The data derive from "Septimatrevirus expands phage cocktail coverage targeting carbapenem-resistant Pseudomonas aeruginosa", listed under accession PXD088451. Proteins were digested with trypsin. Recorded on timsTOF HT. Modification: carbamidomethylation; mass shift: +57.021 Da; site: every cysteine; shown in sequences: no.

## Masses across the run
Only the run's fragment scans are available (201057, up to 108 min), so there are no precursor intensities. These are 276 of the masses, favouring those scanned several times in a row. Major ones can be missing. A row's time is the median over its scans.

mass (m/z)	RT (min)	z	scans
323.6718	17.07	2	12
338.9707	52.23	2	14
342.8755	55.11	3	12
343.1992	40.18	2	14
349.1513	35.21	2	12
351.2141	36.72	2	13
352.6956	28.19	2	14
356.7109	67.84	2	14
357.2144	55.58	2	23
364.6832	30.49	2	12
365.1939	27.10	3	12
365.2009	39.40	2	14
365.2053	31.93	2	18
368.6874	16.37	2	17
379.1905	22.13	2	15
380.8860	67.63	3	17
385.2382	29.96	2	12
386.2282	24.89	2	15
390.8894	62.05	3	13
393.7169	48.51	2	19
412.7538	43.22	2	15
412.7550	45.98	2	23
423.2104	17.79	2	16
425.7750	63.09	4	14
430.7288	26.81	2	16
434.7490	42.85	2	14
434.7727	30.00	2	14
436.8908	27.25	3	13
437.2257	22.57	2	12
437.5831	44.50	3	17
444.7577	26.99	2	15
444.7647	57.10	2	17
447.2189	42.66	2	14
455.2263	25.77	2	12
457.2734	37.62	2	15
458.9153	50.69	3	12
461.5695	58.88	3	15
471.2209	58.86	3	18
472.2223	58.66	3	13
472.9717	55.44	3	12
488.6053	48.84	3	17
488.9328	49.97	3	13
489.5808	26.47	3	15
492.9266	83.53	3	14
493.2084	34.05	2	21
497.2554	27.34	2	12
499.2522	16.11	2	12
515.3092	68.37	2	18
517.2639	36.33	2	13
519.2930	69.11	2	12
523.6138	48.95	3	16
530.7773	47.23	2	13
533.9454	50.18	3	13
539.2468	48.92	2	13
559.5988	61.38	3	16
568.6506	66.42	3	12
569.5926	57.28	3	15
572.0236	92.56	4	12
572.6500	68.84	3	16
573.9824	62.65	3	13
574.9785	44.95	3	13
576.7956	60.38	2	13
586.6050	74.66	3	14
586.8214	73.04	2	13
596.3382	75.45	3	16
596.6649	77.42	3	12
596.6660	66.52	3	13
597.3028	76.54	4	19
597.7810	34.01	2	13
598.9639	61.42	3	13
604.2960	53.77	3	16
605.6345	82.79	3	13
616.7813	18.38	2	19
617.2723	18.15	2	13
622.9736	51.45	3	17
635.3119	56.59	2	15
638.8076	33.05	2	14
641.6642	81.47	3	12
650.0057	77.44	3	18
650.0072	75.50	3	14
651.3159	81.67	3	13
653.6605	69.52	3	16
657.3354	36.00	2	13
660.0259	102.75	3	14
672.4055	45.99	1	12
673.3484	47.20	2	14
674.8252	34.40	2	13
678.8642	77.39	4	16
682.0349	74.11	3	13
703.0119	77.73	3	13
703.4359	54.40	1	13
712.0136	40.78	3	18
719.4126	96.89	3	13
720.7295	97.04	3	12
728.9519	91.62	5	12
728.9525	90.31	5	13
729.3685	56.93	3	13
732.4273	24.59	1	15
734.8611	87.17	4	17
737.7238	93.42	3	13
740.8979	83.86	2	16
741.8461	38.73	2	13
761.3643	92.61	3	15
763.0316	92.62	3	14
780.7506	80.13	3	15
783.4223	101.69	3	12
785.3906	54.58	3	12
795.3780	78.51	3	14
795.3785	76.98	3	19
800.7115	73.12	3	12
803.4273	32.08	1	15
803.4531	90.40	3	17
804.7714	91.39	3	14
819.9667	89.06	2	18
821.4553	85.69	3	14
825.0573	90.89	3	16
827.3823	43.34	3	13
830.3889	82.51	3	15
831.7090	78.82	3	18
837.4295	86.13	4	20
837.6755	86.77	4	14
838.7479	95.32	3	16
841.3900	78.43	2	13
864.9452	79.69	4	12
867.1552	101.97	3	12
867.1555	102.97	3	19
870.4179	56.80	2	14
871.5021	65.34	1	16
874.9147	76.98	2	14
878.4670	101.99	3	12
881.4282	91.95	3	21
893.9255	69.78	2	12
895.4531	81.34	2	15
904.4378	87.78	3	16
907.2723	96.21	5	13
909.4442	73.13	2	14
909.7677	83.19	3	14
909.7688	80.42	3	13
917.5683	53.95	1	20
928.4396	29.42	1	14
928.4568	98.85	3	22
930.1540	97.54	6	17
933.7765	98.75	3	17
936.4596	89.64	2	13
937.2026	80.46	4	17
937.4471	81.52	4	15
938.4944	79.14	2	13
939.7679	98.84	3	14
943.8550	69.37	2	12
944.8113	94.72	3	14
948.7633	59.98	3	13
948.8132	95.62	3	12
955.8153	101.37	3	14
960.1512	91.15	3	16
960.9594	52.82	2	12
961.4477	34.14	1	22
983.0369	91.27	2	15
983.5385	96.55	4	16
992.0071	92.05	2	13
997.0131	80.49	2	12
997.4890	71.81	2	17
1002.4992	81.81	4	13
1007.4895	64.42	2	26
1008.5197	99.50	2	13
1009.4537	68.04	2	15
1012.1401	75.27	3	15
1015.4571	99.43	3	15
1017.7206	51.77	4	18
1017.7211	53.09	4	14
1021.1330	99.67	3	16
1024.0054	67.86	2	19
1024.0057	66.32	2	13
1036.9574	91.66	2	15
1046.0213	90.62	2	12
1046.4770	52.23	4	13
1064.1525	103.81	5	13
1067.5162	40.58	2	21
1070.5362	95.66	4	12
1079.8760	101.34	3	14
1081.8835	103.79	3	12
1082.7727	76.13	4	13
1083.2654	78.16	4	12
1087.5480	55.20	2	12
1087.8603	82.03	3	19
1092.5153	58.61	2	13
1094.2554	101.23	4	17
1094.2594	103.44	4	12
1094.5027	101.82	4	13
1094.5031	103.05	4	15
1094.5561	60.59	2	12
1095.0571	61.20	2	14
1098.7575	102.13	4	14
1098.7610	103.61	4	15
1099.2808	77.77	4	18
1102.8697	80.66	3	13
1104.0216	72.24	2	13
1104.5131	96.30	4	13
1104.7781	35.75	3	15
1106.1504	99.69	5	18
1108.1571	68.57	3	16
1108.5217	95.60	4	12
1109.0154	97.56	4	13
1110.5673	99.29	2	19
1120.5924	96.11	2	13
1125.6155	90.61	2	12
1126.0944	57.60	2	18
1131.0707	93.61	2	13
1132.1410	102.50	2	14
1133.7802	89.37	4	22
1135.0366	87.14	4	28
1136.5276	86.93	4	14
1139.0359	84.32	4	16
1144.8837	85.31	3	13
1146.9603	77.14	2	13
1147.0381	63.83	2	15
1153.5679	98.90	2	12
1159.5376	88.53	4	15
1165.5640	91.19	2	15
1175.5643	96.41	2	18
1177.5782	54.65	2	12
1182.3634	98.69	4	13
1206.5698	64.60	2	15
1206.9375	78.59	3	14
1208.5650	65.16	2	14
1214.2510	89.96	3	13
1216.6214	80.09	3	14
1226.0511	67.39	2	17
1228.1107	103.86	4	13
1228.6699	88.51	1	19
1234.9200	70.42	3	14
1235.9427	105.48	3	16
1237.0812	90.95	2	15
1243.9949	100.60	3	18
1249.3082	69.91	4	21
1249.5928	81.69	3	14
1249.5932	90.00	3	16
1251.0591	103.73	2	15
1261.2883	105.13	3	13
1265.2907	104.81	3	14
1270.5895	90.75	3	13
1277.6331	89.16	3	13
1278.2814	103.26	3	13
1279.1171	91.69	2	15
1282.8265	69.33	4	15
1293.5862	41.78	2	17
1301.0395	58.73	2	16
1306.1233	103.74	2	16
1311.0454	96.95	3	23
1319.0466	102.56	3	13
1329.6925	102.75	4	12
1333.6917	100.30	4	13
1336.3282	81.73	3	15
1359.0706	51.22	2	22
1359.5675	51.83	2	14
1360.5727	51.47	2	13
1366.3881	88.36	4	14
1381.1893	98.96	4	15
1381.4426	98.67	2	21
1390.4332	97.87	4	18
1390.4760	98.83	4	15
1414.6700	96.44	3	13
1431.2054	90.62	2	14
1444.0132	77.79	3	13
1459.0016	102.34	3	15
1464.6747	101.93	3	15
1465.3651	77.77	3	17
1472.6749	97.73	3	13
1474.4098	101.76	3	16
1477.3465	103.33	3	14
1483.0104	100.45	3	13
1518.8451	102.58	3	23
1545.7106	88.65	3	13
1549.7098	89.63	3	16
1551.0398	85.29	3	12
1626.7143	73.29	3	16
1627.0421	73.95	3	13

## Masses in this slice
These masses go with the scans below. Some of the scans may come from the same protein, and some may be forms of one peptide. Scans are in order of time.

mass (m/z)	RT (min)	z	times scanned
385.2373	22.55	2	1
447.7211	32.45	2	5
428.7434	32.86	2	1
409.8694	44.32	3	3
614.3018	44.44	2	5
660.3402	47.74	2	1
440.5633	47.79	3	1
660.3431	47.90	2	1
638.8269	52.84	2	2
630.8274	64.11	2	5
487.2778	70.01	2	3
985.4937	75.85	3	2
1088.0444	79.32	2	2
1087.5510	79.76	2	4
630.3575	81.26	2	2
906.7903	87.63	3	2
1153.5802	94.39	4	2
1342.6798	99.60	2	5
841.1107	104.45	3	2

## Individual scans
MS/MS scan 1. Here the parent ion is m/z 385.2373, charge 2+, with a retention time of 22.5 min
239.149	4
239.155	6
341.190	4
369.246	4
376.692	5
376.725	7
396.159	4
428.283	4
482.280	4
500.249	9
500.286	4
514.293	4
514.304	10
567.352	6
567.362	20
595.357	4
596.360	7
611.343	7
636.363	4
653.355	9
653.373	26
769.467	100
Candidate: no reliable match

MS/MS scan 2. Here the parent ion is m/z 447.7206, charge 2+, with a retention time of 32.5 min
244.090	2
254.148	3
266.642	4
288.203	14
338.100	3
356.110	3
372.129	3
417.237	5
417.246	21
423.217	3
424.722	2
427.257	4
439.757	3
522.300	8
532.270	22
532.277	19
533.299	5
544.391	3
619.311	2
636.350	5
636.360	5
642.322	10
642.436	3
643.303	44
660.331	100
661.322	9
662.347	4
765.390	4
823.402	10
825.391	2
Candidate: AYQDELR
Posterior probability: 0.98
Identified fragments:
660.331	y5
643.303	y5-17
532.270	y4
417.246	y3
288.203	y2
823.402	y6
642.322	y5-18
266.642	y4^2

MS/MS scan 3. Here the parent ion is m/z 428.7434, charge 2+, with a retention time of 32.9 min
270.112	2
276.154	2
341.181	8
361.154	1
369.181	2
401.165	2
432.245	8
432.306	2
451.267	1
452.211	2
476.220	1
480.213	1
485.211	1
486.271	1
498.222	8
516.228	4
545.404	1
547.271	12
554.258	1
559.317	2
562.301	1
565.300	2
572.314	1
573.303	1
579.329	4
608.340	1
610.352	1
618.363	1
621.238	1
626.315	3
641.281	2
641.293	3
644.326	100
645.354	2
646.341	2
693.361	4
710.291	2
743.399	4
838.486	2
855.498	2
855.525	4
Candidate: IVPDGVEK
Posterior probability: 0.99
Identified fragments:
644.326	y6
547.271	y5
498.222	int. PDGVE
432.245	y4
743.399	y7
626.315	y6-18
401.165	int. DGVE
276.154	y2

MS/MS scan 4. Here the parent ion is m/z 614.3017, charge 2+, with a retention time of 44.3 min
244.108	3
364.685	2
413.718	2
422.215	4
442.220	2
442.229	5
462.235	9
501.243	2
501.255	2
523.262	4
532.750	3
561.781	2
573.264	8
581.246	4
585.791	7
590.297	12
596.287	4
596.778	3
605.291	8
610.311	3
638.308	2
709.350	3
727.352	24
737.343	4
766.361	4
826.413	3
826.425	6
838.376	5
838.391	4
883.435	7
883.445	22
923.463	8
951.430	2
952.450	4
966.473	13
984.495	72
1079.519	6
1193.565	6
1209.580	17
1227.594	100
Candidate: GWTGVHQWEK
Posterior probability: 0.99
Identified fragments:
1227.594	precursor
984.495	y8
727.352	y5
883.445	y7
966.473	y8-18
590.297	y4
462.235	y3
605.291	precursor-18^2
573.264	y4-17
585.791	y9^2
826.425	y6
442.229	y7^2
766.361	b7
422.215	int. GVHQ
952.450	b8
581.246	int. HQWE
709.350	y5-18
610.311	a6
244.108	b2
501.243	b5
638.308	b6
413.718	y6^2

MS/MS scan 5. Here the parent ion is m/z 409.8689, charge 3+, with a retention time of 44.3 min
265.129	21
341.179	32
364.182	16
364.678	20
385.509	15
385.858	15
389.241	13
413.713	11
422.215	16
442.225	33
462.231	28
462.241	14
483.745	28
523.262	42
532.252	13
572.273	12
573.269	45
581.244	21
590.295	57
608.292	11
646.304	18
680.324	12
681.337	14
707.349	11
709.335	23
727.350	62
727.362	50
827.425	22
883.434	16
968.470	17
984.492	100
The same neutral mass as scan 4, in a different charge state and at about the same time. Recurring here: that scan's y3, y4, y5, y6^2, y7, y7^2 and y8.
Candidate: GWTGVHQWEK
Posterior probability: 0.99
Identified fragments:
984.492	y8
727.350	y5
590.295	y4
573.269	y4-17
442.225	y7^2
483.745	y8-18^2
462.231	y3
709.335	y5-18
581.244	int. HQWE
364.182	y5^2
883.434	y7
422.215	int. GVHQ
572.273	y4-18
413.713	y6^2

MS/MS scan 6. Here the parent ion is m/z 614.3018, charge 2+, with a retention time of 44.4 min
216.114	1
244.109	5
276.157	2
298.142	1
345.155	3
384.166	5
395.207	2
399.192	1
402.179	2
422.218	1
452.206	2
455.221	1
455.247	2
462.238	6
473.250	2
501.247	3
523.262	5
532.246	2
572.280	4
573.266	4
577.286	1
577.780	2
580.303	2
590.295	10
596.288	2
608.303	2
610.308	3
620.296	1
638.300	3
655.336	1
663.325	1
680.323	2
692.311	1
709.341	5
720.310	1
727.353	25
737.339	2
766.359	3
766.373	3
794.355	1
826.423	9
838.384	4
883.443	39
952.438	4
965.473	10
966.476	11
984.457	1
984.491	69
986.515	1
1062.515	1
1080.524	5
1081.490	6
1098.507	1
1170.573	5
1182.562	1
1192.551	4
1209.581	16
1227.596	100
Same precursor as scan 4 and at about the same time. Recurring here: that scan's b7, b8, y3, y4, y5, y6, y7 and y8.
Candidate: GWTGVHQWEK
Posterior probability: 0.99
Identified fragments:
1227.596	precursor
984.491	y8
883.443	y7
727.353	y5
966.476	y8-18
590.295	y4
826.423	y6
462.238	y3
1081.490	b9
709.341	y5-18
1170.573	y9
244.109	b2
384.166	b4-18
572.280	y4-18
952.438	b8
573.266	y4-17
345.155	b3
766.359	b7
610.308	a6
638.300	b6
501.247	b5
473.250	a5
452.206	int. HQW
395.207	int. TGVH
276.157	y2
532.246	b9-18^2
402.179	b4
422.218	int. GVHQ
216.114	a2
620.296	b6-18

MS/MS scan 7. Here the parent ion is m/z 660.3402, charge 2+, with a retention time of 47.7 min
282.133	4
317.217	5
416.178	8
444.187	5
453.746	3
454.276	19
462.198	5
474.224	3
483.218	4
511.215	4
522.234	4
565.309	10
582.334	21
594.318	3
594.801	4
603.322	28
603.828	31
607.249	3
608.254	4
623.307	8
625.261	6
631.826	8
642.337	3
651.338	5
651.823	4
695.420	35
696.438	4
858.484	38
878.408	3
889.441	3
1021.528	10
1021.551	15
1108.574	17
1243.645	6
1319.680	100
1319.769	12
Candidate: GGPSYYIQHGLK
Posterior probability: 0.99
Identified fragments:
1319.680	precursor
858.484	y7
695.420	y6
603.828	y10^2 13C
603.322	y10^2
582.334	y5
454.276	y4
1108.574	y9
1021.551	y8
565.309	y5-17
631.826	y11^2
623.307	y11-17^2
625.261	b6
651.338	precursor-18^2
444.187	b5-18
317.217	y3
462.198	b5
522.234	b10-17^2
594.801	y10-17^2
651.823	precursor-17^2
511.215	int. PSYY
594.318	y10-18^2
607.249	b6-18

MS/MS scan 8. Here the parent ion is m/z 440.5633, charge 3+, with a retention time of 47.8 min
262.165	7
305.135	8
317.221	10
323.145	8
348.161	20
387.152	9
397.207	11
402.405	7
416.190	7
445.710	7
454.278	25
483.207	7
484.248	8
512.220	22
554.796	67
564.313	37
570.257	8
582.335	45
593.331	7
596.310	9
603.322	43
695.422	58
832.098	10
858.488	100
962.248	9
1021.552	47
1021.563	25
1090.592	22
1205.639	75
The same neutral mass as scan 7, at another charge and at about the same time. The peaks in common include scan 7's y3, y4, y5, y6, y7, y8 and y10^2.
Candidate: GGPSYYIQHGLK
Posterior probability: 0.99
Identified fragments:
858.488	y7
1205.639	y10
554.796	y9^2
695.422	y6
1021.552	y8
582.335	y5
603.322	y10^2
454.278	y4
317.221	y3
323.145	int. QHG

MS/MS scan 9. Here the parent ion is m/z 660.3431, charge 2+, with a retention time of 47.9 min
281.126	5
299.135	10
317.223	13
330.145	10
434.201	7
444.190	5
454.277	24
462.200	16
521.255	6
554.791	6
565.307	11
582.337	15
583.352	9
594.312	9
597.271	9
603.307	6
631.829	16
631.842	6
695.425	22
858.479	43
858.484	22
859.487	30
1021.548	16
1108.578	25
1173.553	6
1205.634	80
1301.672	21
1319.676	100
Same neutral mass as scan 8, at another charge and at about the same time. Recurring here: that scan's y3, y4, y5, y6, y7, y8, y9^2 and y10.
Candidate: GGPSYYIQHGLK
Posterior probability: 0.99
Identified fragments:
1319.676	precursor
1205.634	y10
1108.578	y9
454.277	y4
858.484	y7
695.425	y6
462.200	b5
1021.548	y8
631.829	y11^2
582.337	y5
317.223	y3
565.307	y5-17
299.135	b4
594.312	y10-18^2
434.201	a5
554.791	y9^2
444.190	b5-18
281.126	b4-18

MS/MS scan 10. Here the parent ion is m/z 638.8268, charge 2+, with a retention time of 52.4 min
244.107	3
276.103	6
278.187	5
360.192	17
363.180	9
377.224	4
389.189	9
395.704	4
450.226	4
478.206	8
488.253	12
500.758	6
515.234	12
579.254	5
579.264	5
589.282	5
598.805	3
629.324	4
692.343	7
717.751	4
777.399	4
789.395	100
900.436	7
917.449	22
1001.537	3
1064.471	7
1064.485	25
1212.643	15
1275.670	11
Candidate: VLM[Oxidation]QPLTDMGR
Posterior probability: 0.99
Identified fragments:
789.395	y7
1064.485	y9
917.449	y8
360.192	b3
488.253	b4
363.180	y3
478.206	y4
692.343	y6
276.103	int. M[Oxidation]Q
589.282	y10^2
579.254	y5
450.226	y8-18^2

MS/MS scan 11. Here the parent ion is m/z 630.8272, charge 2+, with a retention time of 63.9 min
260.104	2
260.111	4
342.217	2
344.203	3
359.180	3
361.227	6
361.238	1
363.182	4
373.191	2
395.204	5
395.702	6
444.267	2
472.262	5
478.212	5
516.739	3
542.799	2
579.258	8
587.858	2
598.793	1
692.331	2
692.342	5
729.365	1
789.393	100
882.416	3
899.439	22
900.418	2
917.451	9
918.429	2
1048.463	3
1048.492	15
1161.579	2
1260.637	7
Compared with scan 10, this peptide measures about 16.00 Da lighter. Recurring here: scan 10's y3, y4, y5, y6, y7 and y8. Shifted by that mass: that scan's b4 to 472.262, y9 to 1048.492.
Candidate: VLMQPLTDMGR
Posterior probability: 0.99
Identified fragments:
789.393	y7
899.439	y8-18
1048.492	y9
917.451	y8
579.258	y5
395.204	y7^2
692.342	y6
478.212	y4
472.262	b4
363.182	y3
344.203	b3
444.267	a4
1161.579	y10
900.418	y8-17
373.191	int. LMQ

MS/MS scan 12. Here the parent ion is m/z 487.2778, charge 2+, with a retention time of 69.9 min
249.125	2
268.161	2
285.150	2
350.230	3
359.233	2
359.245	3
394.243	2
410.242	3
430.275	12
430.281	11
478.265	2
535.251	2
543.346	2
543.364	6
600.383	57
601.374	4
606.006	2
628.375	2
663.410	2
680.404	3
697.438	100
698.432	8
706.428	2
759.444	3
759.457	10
Candidate: EFPGLAALR
Posterior probability: 0.99
Identified fragments:
697.438	y7
600.383	y6
430.275	y4
543.364	y5
680.404	y7-17
410.242	int. PGLAA
359.245	y3
249.125	a2
478.265	precursor-18^2

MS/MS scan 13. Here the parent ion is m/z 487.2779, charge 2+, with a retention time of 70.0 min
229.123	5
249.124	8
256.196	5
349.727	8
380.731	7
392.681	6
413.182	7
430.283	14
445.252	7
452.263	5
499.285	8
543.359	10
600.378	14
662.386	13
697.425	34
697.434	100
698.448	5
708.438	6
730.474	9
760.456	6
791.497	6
The same precursor as scan 12 and at about the same time. Recurring here: that scan's y4, y5, y6 and y7.
Candidate: EFPGLAALR
Posterior probability: 0.99
Identified fragments:
697.434	y7
430.283	y4
600.378	y6
543.359	y5
249.124	a2
413.182	b4-18

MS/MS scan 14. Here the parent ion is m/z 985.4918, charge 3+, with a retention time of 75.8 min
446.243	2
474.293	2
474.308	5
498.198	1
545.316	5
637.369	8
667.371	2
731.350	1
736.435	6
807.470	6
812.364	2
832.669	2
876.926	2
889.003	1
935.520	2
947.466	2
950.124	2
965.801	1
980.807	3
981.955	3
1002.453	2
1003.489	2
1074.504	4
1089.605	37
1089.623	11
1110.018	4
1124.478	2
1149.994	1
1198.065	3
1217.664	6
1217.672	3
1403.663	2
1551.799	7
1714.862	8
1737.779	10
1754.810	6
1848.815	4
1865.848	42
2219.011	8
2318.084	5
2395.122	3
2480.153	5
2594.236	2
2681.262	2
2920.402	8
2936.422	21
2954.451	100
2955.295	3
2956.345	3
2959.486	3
Candidate: IANLFGADHETAYGYNQPGQAVYLSVR
Posterior probability: 0.98
Identified fragments:
2954.451	precursor
1865.848	b17
1089.605	y10
1737.779	b16
2219.011	b21
1714.862	y15
637.369	y5
1551.799	y14
807.470	y7
736.435	y6
1217.664	y11
545.316	y10^2
2318.084	b22
474.308	y4
1848.815	b17-17
1110.018	b21^2
1074.504	b20^2
981.955	b18^2
2594.236	b24
2681.262	b25
1403.663	b13
812.364	b15^2
446.243	int. ANLF
935.520	y8
498.198	int. YGYN

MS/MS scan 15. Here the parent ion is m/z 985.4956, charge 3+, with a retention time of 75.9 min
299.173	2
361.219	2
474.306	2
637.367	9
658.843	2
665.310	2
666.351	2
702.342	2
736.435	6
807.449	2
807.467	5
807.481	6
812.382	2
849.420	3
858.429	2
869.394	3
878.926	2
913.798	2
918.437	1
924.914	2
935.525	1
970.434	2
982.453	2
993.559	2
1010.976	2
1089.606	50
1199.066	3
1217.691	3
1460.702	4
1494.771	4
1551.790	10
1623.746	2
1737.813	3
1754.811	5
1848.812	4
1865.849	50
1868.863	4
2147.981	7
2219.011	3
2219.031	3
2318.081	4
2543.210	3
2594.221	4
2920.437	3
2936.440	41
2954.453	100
Same precursor as scan 14 and at about the same time. The peaks in common include that scan's b24, y4, y5, y6, y7, y8, y10 and y14.
Candidate: IANLFGADHETAYGYNQPGQAVYLSVR
Posterior probability: 0.99
Identified fragments:
2954.453	precursor
1865.849	b17
1089.606	y10
1551.790	y14
637.367	y5
2147.981	b20
736.435	y6
807.467	y7
1848.812	b17-17
2318.081	b22
2594.221	b24
1494.771	y13
1460.702	b14
2543.210	y23
869.394	b16^2
1737.813	b16
849.420	y15-17^2
2219.011	b21
812.382	b15^2
1623.746	b15
702.342	b13^2
361.219	y3
299.173	b3
474.306	y4
924.914	b17-17^2
666.351	y12^2
935.525	y8

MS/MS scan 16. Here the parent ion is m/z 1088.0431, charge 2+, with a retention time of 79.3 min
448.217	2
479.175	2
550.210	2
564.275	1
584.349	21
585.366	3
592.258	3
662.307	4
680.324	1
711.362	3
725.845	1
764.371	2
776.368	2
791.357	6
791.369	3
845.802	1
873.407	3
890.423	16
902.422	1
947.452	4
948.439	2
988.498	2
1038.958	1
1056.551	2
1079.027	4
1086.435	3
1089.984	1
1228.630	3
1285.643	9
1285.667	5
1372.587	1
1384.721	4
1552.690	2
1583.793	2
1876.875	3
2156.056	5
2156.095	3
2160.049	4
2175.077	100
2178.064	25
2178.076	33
Candidate: ALDEYAQVGPGN[Deamidated]DFLPAQLR
Posterior probability: 0.75
Identified fragments:
2175.077	precursor
584.349	y5
890.423	b8
1285.643	y12
791.357	b7
1079.027	precursor-18^2
947.452	b9
1384.721	y13
592.258	b5
873.407	b8-17
1228.630	y11
1583.793	y15
1056.551	y9-18
479.175	int. DEYA

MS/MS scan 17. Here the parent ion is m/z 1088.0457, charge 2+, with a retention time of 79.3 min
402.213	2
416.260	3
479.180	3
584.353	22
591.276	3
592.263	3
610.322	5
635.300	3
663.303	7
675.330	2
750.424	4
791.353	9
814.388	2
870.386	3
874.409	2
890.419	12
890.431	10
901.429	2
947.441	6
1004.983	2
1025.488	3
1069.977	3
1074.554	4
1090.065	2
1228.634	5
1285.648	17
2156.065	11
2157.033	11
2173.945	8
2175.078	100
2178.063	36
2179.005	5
Candidate: ALDEYAQVGPGN[Deamidated]DFLPAQLR
Posterior probability: 0.80
Identified fragments:
2175.078	precursor
584.353	y5
1285.648	y12
890.431	b8
791.353	b7
663.303	b6
947.441	b9
1228.634	y11
1074.554	y9
416.260	y3
592.263	b5
635.300	a6
479.180	int. DEYA

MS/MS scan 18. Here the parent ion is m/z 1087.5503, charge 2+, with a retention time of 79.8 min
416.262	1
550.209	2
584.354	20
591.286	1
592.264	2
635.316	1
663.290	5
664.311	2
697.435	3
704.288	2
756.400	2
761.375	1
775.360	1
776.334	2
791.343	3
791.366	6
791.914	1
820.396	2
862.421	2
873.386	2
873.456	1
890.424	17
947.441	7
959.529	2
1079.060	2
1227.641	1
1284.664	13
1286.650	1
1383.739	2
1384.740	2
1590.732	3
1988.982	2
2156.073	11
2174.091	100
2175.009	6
Candidate: ALDEYAQVGPGNDFLPAQLR
Posterior probability: 0.99
Identified fragments:
2174.091	precursor
584.354	y5
890.424	b8
1284.664	y12
947.441	b9
791.366	b7
663.290	b6
1590.732	b15
697.435	y6
873.386	b8-17
959.529	y8
592.264	b5
1384.740	y13 13C
756.400	y14^2
1383.739	y13
873.456	y16^2
791.914	y15^2
1227.641	y11
416.262	y3

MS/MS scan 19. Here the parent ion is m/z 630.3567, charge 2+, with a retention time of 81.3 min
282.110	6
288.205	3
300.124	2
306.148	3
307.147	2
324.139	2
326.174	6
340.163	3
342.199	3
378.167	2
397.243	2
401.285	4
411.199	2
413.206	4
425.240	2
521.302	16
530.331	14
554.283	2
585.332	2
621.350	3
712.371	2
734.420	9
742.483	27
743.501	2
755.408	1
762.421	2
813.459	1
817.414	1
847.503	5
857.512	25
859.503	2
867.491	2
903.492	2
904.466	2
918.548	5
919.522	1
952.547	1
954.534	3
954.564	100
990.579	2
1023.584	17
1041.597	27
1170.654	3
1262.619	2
Candidate: AFSPDLVEIIR
Posterior probability: 0.99
Identified fragments:
954.564	y8
1041.597	y9
742.483	y6
857.512	y7
1023.584	y9-18
521.302	y9^2
530.331	y4
326.174	int. PDL
413.206	int. SPDL
401.285	y3
1170.654	y10-18
621.350	precursor-18^2
306.148	b3
288.205	y2
712.371	b7-18
425.240	int. PDLV
554.283	int. PDLVE

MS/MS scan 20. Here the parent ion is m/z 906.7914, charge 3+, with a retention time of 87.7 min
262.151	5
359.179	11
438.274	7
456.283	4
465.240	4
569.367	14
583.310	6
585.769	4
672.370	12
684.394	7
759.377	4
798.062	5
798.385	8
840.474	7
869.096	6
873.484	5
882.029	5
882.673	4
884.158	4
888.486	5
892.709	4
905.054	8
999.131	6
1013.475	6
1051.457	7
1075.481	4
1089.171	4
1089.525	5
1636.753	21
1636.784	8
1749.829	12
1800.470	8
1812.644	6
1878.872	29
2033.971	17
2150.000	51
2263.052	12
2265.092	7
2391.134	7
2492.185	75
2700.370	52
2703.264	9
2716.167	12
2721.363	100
Candidate: ILTQIDGVELPNDFFSGPYAQTHR
Posterior probability: 0.90
Identified fragments:
2492.185	y22
2150.000	y19
1878.872	y16
1636.753	y14
569.367	b5
2263.052	y20
1749.829	y15
684.394	b6
840.474	b8
438.274	b4-18
2391.134	y21
869.096	y23^3
465.240	y8^2
456.283	b4

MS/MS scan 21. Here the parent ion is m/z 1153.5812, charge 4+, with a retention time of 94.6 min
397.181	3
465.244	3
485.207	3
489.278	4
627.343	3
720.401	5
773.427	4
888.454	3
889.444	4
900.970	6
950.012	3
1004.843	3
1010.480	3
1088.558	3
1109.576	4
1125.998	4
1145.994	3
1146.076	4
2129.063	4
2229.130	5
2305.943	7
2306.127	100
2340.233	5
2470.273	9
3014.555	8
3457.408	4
Candidate: LSLPKGTDLHSYCDSVLGQHPPYWDANQRNAILAAWFELQ
Posterior probability: 0.60
Identified fragments:
2306.127	b21

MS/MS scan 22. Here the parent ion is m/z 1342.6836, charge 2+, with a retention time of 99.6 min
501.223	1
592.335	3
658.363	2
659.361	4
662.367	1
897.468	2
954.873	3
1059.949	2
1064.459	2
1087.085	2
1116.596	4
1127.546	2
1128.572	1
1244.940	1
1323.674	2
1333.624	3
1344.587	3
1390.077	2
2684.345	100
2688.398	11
Candidate: no reliable match

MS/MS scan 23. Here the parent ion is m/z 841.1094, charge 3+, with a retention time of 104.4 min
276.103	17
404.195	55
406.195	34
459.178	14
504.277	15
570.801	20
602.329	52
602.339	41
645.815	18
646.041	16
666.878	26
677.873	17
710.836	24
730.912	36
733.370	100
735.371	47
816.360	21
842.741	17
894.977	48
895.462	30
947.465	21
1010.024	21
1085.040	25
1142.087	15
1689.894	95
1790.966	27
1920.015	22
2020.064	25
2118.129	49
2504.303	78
Candidate: QLLGVIDHLLETGANDVMVVKPC
Posterior probability: 0.90
Identified fragments:
733.370	y6
1689.894	b16
404.195	y3
602.329	y5
2118.129	b20
894.977	b17^2
730.912	b14^2
666.878	b12^2
1920.015	b18
1010.024	b19^2
947.465	y8
645.815	y12^2
276.103	y2

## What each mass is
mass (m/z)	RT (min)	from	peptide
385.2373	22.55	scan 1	not assigned
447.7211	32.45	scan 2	AYQDELR
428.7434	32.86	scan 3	IVPDGVEK
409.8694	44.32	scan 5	GWTGVHQWEK
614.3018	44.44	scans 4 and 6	GWTGVHQWEK
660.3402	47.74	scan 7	GGPSYYIQHGLK
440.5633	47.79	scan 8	GGPSYYIQHGLK
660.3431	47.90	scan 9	GGPSYYIQHGLK
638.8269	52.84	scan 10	VLM[Oxidation]QPLTDMGR
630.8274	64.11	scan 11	VLMQPLTDMGR
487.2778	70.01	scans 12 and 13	EFPGLAALR
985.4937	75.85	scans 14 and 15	IANLFGADHETAYGYNQPGQAVYLSVR
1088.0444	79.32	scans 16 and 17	ALDEYAQVGPGN[Deamidated]DFLPAQLR (uncertain)
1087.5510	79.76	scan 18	ALDEYAQVGPGNDFLPAQLR
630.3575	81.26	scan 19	AFSPDLVEIIR
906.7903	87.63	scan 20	ILTQIDGVELPNDFFSGPYAQTHR
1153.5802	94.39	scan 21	LSLPKGTDLHSYCDSVLGQHPPYWDANQRNAILAAWFELQ (uncertain)
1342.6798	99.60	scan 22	not assigned
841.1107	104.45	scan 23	QLLGVIDHLLETGANDVMVVKPC